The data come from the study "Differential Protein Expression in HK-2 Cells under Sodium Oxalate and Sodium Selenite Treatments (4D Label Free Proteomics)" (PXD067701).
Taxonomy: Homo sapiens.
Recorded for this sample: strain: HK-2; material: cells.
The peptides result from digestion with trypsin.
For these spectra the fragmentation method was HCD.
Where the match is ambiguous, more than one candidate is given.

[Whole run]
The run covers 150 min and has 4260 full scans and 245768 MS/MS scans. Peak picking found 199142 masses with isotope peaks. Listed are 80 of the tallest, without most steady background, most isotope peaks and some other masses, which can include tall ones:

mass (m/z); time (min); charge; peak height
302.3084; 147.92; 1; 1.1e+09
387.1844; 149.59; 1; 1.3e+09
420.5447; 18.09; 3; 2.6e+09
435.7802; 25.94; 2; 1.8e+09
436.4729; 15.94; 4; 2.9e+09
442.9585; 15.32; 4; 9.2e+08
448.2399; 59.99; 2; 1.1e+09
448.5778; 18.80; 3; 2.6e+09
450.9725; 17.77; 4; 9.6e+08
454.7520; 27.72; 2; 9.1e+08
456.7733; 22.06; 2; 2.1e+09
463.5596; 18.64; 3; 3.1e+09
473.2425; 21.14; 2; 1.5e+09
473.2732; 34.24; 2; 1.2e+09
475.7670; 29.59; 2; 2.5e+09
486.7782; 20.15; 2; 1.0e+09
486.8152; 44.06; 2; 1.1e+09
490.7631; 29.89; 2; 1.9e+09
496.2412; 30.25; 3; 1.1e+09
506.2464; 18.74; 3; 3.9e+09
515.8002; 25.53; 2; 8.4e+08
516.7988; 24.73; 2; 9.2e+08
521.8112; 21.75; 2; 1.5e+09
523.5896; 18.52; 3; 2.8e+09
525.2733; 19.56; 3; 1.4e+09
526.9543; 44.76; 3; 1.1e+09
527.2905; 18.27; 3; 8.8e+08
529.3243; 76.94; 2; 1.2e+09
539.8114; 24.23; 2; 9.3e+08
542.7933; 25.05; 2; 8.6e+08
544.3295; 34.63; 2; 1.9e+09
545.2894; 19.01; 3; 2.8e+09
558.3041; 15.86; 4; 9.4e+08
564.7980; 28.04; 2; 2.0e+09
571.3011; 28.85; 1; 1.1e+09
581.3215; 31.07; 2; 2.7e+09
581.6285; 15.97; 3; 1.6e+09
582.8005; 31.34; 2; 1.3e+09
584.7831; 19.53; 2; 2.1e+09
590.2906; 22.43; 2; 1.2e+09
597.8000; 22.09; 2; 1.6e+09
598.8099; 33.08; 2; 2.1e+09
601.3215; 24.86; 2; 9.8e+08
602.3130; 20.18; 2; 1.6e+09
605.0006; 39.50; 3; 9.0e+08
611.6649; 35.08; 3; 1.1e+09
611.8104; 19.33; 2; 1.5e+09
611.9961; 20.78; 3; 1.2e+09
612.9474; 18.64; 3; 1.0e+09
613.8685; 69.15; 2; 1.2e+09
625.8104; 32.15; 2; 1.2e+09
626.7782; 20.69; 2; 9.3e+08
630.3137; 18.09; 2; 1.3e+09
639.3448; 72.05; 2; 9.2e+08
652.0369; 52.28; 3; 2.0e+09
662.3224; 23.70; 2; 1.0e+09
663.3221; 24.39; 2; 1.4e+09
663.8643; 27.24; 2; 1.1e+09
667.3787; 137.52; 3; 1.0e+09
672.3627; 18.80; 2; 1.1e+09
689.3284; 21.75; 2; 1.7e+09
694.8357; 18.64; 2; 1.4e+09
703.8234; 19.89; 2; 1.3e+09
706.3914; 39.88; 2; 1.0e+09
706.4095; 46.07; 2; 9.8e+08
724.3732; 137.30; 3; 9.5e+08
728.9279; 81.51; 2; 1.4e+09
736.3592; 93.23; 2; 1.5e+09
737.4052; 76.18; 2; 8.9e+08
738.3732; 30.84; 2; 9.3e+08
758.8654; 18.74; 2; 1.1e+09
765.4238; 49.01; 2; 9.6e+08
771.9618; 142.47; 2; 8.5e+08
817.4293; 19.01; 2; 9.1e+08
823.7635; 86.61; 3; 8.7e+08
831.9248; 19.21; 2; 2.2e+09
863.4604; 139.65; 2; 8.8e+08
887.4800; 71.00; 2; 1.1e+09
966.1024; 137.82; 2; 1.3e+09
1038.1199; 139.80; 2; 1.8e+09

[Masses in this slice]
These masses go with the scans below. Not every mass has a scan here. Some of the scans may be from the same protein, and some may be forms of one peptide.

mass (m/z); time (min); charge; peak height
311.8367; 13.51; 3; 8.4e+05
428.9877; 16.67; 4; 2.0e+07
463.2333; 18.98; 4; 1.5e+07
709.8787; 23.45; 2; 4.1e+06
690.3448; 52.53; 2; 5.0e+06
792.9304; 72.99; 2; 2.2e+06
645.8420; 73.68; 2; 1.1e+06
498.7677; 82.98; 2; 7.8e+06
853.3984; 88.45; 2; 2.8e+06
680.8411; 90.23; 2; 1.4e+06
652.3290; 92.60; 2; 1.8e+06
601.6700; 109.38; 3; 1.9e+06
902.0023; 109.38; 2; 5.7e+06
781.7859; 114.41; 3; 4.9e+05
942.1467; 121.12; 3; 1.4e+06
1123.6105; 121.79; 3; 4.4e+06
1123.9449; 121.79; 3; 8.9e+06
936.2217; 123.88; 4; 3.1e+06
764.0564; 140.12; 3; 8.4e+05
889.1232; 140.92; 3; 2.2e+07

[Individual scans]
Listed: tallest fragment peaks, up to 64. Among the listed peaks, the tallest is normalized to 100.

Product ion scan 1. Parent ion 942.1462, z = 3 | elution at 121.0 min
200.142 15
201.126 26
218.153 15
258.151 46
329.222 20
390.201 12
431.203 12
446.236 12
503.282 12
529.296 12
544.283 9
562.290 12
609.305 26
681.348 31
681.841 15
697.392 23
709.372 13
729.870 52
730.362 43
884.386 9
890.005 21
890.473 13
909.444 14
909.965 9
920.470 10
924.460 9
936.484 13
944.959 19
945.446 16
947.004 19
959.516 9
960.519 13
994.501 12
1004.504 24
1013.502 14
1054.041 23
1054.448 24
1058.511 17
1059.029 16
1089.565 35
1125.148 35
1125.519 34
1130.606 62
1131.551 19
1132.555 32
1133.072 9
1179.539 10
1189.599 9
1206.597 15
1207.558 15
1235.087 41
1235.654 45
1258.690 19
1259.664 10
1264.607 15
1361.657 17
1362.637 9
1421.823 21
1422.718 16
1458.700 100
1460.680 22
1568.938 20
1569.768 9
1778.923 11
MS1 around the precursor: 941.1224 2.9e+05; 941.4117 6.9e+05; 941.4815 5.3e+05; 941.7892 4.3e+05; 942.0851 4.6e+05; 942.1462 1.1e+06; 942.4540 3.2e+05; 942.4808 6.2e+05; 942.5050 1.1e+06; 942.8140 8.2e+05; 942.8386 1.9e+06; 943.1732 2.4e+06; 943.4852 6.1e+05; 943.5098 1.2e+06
Peptide call: AFTELFQVAC[Carbamidomethyl]AKPPPLGLC[Carbamidomethyl]DYPSSR [0.90]
Peaks accounted for: y13 (1458.700), y13++ (729.870), y5 (609.305), y9 (1054.448), y17++ (944.959), y19++ (1058.511), y12 (1361.657), y11 (1264.607), y16++ (909.444), b8 (936.484), y18++ (994.501), internal ELF (390.201), b5 (562.290), y4 (446.236), y14-NH3 (1569.768), b5-H2O (544.283)

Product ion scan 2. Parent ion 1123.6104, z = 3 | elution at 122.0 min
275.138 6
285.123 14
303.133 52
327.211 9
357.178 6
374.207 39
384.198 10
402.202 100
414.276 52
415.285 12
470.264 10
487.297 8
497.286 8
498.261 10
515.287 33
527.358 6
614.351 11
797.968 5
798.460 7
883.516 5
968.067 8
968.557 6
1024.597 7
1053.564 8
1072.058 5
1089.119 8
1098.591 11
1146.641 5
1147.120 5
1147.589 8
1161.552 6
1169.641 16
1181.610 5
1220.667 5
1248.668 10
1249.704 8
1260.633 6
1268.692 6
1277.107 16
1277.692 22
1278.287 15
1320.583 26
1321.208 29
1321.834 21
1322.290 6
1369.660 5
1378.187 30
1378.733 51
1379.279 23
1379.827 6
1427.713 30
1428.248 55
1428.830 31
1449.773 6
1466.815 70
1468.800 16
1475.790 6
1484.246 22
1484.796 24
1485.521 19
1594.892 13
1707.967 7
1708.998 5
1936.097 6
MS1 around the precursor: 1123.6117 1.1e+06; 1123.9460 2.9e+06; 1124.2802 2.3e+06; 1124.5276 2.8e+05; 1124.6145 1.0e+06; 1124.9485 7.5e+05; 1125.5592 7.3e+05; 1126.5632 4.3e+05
Peptide call: STNVIVDSGGFDELGGLLKPTVASQNQNLPVAK [0.99]
Peaks accounted for: b4 (402.202), y14 (1466.815), b3 (303.133), y4 (414.276), a4 (374.207), b5 (515.287), y11 (1169.641), b3-H2O (285.123), y15 (1594.892), b6 (614.351), y10 (1098.591), b5-NH3 (498.261), y24++ (1248.668), y21++ (1089.119), y19++ (968.067), y20++ (1024.597), y16 (1707.967), y5 (527.358), internal ELGG (357.178), y12 (1268.692), a3 (275.138), y29-NH3++ (1475.790), y14-NH3 (1449.773), y8 (883.516), y15++ (797.968), y22++ (1146.641)

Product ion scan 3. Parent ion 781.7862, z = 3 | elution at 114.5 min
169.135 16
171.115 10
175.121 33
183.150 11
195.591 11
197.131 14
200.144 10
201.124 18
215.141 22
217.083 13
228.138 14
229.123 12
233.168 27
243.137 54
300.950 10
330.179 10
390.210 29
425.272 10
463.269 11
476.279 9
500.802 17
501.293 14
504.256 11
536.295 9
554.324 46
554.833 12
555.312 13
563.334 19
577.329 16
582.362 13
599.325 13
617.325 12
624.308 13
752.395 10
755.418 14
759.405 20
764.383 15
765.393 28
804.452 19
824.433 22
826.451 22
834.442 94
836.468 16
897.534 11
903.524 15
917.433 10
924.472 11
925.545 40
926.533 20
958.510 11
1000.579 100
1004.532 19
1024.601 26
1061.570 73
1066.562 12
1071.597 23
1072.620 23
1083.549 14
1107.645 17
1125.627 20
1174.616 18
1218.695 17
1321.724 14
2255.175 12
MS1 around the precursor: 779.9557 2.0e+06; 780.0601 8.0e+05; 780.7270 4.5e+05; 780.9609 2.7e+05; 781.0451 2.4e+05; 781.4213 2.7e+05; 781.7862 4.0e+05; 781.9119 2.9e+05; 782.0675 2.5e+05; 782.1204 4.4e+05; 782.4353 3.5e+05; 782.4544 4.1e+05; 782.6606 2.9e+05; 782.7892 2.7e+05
Peptide call: TGILRPGMVVTFAPVNITTEVK [0.90]
Peaks accounted for: y9 (1000.579), b11-H2O++ (554.324), b9 (925.545), b10 (1024.601), y10 (1071.597), b8 (826.451), b11 (1125.627), b11++ (563.334), y7 (804.452), y9++ (500.802), b11-H2O (1107.645), y11 (1218.695), y5 (577.329), y8 (903.524), b9++ (463.269), y4 (476.279)

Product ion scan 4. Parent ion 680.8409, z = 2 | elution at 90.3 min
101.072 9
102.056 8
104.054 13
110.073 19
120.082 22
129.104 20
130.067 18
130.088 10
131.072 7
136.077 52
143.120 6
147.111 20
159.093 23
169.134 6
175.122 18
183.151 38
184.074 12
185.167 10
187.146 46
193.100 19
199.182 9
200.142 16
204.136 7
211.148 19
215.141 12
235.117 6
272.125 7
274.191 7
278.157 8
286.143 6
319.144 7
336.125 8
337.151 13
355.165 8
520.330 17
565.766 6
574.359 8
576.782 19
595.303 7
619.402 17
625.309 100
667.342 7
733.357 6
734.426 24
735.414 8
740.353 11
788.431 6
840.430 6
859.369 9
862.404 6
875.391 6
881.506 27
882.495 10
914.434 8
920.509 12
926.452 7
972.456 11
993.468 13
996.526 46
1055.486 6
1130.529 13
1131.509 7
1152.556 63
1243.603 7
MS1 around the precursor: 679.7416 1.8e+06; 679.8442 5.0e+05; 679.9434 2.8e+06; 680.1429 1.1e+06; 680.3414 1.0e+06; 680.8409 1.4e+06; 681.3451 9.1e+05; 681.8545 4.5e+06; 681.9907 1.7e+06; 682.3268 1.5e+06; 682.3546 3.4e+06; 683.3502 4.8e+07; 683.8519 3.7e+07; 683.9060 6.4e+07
Peptide call: GSGYDFDVFVVR [0.99]
Peaks accounted for: immonium Y (136.077), y8 (996.526), y7 (881.506), y6 (734.426), immonium F (120.082), y1 (175.122), y4 (520.330), y5 (619.402), b3-H2O (184.074), internal GYD (336.125), y2 (274.191)

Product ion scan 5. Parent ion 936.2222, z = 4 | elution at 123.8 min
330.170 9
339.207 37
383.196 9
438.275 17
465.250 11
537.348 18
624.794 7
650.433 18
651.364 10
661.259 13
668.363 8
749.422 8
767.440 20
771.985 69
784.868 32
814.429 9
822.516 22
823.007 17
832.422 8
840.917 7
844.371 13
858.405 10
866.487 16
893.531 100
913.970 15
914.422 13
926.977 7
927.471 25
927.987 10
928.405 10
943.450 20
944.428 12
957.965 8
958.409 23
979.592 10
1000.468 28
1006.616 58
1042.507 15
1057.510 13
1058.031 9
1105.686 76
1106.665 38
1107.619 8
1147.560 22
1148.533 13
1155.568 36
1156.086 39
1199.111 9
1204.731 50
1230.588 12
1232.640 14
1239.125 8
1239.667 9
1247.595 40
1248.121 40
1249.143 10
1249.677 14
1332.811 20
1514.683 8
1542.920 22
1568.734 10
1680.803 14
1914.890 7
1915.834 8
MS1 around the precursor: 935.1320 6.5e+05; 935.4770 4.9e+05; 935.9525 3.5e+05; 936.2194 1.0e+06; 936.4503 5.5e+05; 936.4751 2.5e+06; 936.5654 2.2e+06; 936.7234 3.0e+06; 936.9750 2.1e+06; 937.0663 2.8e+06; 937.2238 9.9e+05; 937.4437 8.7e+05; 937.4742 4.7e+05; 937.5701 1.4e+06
Peptide call: TPTHEMFVGFTPSPVAQPHPSAGLNVDFESVFGNK [0.90]
Peaks accounted for: y22++ (1155.568), b9 (1000.468), y8 (927.471), b8 (943.450), y9 (1042.507), y16 (1680.803), b17++ (914.422), b7 (844.371), y20++ (1057.510), b11-H2O (1230.588), y4 (465.250), y23++ (1199.111), y24-NH3++ (1239.125), y18++ (957.965), y16-NH3++ (832.422), b11++ (624.794), y16++ (840.917)
Probable co-eluting peptide: DITPLQVVLPNTALHLK (2+), giving b3 (330.170), b6 (668.363), b7 (767.440), y8 (893.531), b9 (979.592), y9 (1006.616), y10 (1105.686), y12 (1332.811)

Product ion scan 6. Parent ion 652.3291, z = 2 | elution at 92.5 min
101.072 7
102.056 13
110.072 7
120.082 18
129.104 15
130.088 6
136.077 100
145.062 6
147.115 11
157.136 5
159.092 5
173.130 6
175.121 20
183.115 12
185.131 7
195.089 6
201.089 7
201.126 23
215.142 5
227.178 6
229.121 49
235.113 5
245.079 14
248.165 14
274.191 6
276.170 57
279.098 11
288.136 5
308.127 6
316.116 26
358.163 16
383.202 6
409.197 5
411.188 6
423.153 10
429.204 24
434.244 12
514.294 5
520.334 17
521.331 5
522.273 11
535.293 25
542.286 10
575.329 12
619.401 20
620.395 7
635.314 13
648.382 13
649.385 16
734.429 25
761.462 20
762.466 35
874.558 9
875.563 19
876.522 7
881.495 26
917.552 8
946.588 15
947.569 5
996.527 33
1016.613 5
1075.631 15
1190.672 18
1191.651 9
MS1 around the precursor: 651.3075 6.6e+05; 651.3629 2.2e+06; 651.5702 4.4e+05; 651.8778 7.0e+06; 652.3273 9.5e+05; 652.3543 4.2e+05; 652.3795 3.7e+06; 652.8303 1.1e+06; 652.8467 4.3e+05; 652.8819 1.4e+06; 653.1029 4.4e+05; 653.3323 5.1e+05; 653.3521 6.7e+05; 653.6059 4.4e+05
Compared with scan 4, the neutral mass is about 57.02 Da lighter. The peaks in common include scan 4's y1, y2, y4, y5, y6, y7 and y8.
Peptide call: SGYDFDVFVVR [0.99]
Peaks accounted for: immonium Y (136.077), y8 (996.527), y7 (881.495), y6 (734.429), y1 (175.121), y5 (619.401), immonium F (120.082), y4 (520.334), b4 (423.153), b2 (145.062), y2 (274.191), b3 (308.127)

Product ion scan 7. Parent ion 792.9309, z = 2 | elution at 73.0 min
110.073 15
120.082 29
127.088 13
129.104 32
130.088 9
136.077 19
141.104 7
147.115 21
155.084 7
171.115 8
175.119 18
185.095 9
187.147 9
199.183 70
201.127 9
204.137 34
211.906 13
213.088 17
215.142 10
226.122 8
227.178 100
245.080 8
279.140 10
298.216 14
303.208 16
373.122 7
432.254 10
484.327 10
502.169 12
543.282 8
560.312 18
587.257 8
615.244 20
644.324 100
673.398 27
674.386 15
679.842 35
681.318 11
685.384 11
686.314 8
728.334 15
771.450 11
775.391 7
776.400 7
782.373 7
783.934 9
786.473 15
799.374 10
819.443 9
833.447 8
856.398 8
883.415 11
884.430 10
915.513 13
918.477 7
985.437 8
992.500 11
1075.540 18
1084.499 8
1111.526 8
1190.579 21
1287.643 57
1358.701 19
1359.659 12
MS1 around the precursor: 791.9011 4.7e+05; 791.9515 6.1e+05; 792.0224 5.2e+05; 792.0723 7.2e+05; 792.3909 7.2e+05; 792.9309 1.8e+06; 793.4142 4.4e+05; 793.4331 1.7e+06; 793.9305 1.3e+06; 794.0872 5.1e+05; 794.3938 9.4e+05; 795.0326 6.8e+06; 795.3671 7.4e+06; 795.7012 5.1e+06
Peptide call: LLAPDC[Carbamidomethyl]EIIQEVGK [0.99]
Peaks accounted for: b2 (227.178), y11++ (644.324), a2 (199.183), y11 (1287.643), y12++ (679.842), y2 (204.137), y1-H2O (129.104), y6 (673.398), y1 (147.115), y10 (1190.579), y5 (560.312), y9 (1075.540), internal PD (213.088), y3 (303.208), internal PDC[Carbamidomethyl]EII (728.334), y7 (786.473), b3 (298.216), y8 (915.513), internal PDC[Carbamidomethyl]E (502.169), y4 (432.254), b7 (799.374), internal PD-CO (185.095), parent-H2O++ (783.934), y1-NH3 (130.088), y5-NH3 (543.282), internal PDC[Carbamidomethyl] (373.122)

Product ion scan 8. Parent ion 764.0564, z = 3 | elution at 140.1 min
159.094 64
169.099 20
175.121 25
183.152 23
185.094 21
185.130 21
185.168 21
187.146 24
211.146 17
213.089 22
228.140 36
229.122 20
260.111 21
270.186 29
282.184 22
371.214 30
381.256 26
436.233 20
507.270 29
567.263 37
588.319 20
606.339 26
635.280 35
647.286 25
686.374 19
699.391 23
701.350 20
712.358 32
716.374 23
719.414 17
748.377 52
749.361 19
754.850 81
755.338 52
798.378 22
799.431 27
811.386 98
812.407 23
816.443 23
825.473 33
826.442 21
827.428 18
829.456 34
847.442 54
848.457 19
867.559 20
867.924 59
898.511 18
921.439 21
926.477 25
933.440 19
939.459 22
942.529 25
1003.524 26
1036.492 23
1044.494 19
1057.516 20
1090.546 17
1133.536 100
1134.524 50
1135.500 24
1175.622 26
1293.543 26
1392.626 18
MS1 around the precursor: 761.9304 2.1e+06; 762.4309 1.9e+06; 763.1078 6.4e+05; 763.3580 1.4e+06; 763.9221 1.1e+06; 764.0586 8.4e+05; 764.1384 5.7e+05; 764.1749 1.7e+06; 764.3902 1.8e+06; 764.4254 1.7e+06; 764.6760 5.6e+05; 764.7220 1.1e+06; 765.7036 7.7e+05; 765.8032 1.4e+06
Peptide call: ALWFPALVVC[Carbamidomethyl]PDC[Carbamidomethyl]SDEIAVK [0.90]
Peaks accounted for: y10 (1133.536), immonium W (159.094), y10++ (567.263), b3 (371.214), y11 (1293.543), internal PALV (381.256), y11++ (647.286), internal PAL (282.184), y8 (921.439), b2 (185.130), y18-H2O++ (1044.494), b6 (686.374), y12 (1392.626), b8 (898.511)

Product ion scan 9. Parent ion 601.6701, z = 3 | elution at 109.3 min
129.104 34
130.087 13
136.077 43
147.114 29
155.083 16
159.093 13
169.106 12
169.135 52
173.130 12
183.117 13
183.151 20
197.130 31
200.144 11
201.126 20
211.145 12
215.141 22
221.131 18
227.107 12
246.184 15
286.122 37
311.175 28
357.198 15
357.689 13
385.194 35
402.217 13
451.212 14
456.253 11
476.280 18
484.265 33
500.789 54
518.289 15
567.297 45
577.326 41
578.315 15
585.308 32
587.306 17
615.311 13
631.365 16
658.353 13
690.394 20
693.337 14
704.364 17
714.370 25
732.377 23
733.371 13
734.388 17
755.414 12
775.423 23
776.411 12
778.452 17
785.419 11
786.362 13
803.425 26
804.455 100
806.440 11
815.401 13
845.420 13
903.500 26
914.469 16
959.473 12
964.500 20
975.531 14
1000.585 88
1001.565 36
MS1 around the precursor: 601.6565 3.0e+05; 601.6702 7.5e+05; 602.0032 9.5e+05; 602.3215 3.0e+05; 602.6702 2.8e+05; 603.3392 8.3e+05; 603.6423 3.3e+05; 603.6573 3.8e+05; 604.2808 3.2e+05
Compared with scan 3, this peptide measures about 540.35 Da lighter. Shared peaks include scan 3's y4, y5, y7 and y9. Moved by the same mass: that scan's b9 to 385.194 (b4 here), b10 to 484.265 (b5 here).
Peptide call: PGMVVTFAPVNITTEVK [0.99]
Peaks accounted for: y7 (804.455), y9 (1000.585), y9++ (500.789), internal PV-CO (169.135), b6-H2O (567.297), y5 (577.326), b3 (286.122), b4 (385.194), y1-H2O (129.104), b5 (484.265), b6 (585.308), internal PV (197.130), y1 (147.114), internal PVN (311.175), b8 (803.425), y8 (903.500), b7-H2O (714.370), a8 (775.423), b7 (732.377), internal IT (215.141), internal VT (201.126), y6 (690.394), y4 (476.280), b2 (155.083), a4 (357.198), y2 (246.184), y1-NH3 (130.087), internal VT-CO (173.130), b8-H2O (785.419)

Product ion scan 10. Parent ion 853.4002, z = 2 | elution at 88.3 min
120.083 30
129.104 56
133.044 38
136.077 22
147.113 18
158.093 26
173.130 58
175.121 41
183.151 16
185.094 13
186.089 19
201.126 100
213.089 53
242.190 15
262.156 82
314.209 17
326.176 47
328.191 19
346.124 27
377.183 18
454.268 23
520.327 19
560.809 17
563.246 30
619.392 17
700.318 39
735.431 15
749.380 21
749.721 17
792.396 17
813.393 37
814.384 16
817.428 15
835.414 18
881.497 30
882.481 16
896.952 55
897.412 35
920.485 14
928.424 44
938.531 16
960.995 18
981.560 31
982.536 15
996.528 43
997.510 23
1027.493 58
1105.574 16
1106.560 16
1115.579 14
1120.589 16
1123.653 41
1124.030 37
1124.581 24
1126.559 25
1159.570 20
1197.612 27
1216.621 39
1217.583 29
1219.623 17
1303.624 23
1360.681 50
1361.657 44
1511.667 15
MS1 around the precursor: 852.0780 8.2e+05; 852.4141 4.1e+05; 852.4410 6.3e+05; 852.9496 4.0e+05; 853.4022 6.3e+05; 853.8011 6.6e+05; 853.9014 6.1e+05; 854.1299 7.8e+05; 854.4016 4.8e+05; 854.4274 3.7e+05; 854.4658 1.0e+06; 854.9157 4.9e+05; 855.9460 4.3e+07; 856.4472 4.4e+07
Against scan 4, this peptide measures about 345.12 Da heavier. The peaks in common include that scan's y1, y4, y5, y7 and y8.
Peptide call: NAC[Carbamidomethyl]GSGYDFDVFVVR [0.99]
Peaks accounted for: y12 (1360.681), y8 (996.528), y1 (175.121), y10 (1216.621), immonium C(cam) (133.044), immonium F (120.083), y7 (881.497), b3 (346.124), a2 (158.093), y11 (1303.624), immonium Y (136.077), y9 (1159.570), y4 (520.327), b2 (186.089), y5 (619.392)
Probable co-eluting peptide: SLIPDIKPLAGQEAVVDLHADDSR (3+), giving b2 (201.126), y2 (262.156), b3 (314.209), y3 (377.183), y5 (563.246), y7 (813.393), y8 (928.424), y9 (1027.493), y10 (1126.559)

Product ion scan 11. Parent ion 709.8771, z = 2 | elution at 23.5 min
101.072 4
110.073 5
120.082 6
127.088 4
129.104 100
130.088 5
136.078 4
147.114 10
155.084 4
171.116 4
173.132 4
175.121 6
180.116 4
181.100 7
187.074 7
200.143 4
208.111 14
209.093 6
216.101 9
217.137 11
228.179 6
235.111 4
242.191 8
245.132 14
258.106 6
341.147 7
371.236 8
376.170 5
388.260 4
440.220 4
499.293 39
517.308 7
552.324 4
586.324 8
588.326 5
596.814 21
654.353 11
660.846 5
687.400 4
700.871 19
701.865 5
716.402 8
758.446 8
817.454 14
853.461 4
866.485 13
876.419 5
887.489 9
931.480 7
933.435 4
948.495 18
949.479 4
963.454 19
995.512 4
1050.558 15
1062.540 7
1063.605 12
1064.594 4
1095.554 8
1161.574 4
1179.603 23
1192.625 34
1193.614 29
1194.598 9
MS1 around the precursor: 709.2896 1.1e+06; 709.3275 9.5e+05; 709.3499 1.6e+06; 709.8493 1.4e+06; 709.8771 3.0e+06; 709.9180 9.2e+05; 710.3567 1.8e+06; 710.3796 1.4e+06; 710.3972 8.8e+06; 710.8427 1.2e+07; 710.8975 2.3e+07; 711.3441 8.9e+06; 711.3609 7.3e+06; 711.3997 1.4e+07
Peptide call: QPPTESQVTYLR [0.75]
Peaks accounted for: y10 (1193.614), parent-H2O++ (700.871), b2-H2O (208.111), y7 (866.485), y1 (175.121), b2-NH3 (209.093), y10-H2O++ (588.326), a1 (101.072), y4 (552.324), y8 (995.512), immonium Y (136.078)

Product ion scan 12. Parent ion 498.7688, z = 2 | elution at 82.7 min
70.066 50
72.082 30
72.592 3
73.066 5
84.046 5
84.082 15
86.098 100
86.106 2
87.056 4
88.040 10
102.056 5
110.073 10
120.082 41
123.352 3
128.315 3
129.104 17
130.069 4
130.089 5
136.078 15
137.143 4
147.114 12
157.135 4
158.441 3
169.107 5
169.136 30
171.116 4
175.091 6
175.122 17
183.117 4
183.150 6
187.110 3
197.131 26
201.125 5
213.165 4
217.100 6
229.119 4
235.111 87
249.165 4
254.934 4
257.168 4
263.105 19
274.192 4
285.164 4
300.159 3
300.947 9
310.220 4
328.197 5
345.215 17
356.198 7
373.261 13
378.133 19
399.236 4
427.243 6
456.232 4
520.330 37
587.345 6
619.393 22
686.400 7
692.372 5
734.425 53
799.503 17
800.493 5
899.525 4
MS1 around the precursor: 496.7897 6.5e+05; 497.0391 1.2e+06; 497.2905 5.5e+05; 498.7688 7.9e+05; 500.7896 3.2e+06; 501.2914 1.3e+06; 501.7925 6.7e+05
Against scan 6, the neutral mass is about 307.12 Da lighter. Recurring here: that scan's y1, y2, y4, y5 and y6.
Peptide call: DFDVFVVR [0.99]
Peaks accounted for: a2 (235.111), y6 (734.425), immonium F (120.082), y4 (520.330), immonium V (72.082), y5 (619.393), b2 (263.105), b3 (378.133), y1 (175.122), y3 (373.261), a1 (88.040), y2 (274.192), y2-NH3 (257.168)

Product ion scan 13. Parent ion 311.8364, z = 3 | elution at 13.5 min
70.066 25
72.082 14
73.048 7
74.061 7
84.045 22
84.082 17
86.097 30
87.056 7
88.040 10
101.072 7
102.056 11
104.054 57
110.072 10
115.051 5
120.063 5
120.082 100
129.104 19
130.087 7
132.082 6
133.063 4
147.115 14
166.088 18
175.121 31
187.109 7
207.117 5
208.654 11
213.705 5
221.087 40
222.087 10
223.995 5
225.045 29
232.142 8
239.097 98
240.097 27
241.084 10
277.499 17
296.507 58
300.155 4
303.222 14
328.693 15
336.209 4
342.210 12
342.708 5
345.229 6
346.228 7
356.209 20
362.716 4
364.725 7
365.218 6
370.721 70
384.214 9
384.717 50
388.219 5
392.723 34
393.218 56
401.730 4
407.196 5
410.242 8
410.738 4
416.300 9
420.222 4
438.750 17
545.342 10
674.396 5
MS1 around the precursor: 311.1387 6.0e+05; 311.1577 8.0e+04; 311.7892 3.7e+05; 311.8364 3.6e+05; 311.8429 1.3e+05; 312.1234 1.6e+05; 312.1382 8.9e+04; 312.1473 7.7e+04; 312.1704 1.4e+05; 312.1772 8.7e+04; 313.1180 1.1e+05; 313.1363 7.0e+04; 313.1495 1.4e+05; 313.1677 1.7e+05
Peptide call: MQEERLK [0.95]
Peaks accounted for: immonium M (104.054), y6-NH3++ (393.218), y6-H2O++ (392.723), immonium L/I (86.097), immonium E-H2O (84.045), y1-H2O (129.104), immonium K-NH3 (84.082), y5-H2O++ (328.693), y1 (147.115), y3++ (208.654), immonium E (102.056), y4 (545.342), y3 (416.300), y1-NH3 (130.087), y1++ (74.061), immonium Q (101.072), y5 (674.396), y6++ (401.730)

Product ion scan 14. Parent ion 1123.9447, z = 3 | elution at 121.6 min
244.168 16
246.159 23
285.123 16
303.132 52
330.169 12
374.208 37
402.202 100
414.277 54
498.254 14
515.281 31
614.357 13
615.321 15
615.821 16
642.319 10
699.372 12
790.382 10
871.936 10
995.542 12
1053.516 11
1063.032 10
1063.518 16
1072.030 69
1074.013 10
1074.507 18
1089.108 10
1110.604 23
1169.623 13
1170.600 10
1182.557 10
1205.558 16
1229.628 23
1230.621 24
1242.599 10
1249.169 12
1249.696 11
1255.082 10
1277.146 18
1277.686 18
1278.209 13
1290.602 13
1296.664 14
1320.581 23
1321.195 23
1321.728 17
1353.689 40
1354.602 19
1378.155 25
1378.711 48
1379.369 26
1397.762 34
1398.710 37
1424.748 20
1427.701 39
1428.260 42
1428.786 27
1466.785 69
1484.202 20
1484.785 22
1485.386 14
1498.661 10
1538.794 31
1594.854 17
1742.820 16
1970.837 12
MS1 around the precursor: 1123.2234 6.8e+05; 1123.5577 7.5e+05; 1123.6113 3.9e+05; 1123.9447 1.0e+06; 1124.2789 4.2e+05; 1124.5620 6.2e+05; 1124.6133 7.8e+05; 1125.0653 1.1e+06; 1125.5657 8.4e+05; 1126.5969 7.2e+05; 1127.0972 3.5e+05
Peptide call: no reliable match

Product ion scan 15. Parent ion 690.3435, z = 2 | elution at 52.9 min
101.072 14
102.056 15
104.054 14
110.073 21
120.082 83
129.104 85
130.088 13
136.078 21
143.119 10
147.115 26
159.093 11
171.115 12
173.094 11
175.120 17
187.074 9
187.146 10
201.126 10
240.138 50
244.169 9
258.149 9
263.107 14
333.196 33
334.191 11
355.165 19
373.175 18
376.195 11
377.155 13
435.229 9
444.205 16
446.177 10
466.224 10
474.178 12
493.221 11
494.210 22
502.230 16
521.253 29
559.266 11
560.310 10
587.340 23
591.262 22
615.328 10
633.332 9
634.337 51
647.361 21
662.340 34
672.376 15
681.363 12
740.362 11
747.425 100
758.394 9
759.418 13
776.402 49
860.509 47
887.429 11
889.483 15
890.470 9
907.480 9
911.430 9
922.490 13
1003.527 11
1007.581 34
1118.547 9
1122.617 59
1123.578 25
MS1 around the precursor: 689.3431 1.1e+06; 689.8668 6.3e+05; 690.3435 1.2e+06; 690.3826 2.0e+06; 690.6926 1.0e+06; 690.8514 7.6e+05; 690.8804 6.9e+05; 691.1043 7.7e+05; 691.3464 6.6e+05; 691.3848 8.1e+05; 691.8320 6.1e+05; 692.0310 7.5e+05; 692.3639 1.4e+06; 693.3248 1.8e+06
Peptide call: GGFDNIESGAVWK [0.99]
Peaks accounted for: y1-H2O (129.104), immonium F (120.082), y7 (776.402), y2 (333.196), y1 (147.115), y6 (647.361), y8 (889.483), immonium E (102.056), b4 (377.155), y1-NH3 (130.088), y9 (1003.527), immonium W (159.093), y5 (560.310), y7-H2O (758.394), y10 (1118.547)

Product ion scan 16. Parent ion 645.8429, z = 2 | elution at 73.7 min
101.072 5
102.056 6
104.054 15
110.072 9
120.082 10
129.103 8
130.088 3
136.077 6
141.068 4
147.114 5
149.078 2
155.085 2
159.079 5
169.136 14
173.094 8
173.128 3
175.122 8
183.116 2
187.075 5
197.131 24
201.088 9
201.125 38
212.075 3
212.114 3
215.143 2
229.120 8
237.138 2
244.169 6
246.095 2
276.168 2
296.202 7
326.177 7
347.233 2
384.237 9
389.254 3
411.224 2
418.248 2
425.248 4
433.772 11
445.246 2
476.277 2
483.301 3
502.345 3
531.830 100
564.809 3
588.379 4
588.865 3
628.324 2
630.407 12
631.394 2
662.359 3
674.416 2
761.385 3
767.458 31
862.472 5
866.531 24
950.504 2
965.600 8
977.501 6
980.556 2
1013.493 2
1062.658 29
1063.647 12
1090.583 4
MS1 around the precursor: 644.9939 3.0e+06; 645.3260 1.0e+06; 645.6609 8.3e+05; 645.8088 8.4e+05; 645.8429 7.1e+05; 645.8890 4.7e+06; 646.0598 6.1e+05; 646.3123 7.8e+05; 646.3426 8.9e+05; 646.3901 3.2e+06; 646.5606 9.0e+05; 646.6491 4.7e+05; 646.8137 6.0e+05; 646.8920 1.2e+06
Peptide call: AEIDSLWEISK [0.90]
Peaks accounted for: b2 (201.088), y1-H2O (129.103), a2 (173.094), y8 (977.501), immonium E (102.056), y1 (147.114), y7 (862.472), y9 (1090.583), y5 (662.359), y1-NH3 (130.088), y3 (347.233), y4 (476.277)

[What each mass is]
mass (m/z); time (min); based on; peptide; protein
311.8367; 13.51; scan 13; MQEERLK; DHX37
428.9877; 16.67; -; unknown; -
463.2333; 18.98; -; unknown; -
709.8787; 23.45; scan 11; QPPTESQVTYLR (uncertain); DHX37, if the peptide is right
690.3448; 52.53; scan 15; GGFDNIESGAVWK; ARID4B
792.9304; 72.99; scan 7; LLAPDC[Carbamidomethyl]EIIQEVGK; EXOSC3
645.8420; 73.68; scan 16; AEIDSLWEISK; NDUFV1
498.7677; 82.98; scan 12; DFDVFVVR; NDUFV1
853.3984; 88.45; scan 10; NAC[Carbamidomethyl]GSGYDFDVFVVR; NDUFV1
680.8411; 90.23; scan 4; GSGYDFDVFVVR; NDUFV1
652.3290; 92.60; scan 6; SGYDFDVFVVR; NDUFV1
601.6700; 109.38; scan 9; PGMVVTFAPVNITTEVK; EEF1A2
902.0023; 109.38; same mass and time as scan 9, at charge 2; PGMVVTFAPVNITTEVK; EEF1A2
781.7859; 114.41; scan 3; TGILRPGMVVTFAPVNITTEVK; EEF1A2
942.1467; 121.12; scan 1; AFTELFQVAC[Carbamidomethyl]AKPPPLGLC[Carbamidomethyl]DYPSSR; TTLL12
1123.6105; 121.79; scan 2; STNVIVDSGGFDELGGLLKPTVASQNQNLPVAK; PICALM
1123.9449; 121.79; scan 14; unknown; -
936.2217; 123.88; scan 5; TPTHEMFVGFTPSPVAQPHPSAGLNVDFESVFGNK; PICALM
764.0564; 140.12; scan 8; ALWFPALVVC[Carbamidomethyl]PDC[Carbamidomethyl]SDEIAVK; ARID4B
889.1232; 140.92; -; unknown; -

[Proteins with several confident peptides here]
- Scans 2 and 5: 2 peptides of Phosphatidylinositol-binding clathrin assembly protein (PICALM, Q13492). These scans cover residues 462-529 of its 652 residues.
- Scans 3 and 9: 2 peptides of Elongation factor 1-alpha 2 (EEF1A2, Q05639). These scans cover residues 269-290 of its 463 residues.
- Scans 4, 6, 10, 12 and 16: 5 peptides of NADH dehydrogenase [ubiquinone] flavoprotein 1, mitochondrial (NDUFV1, P49821). These scans cover residues 185-199 and 407-417 of its 464 residues.
- Scans 8 and 15: 2 peptides of AT-rich interactive domain-containing protein 4B (ARID4B, Q4LE39). These scans cover residues 189-208 and 351-363 of its 1312 residues.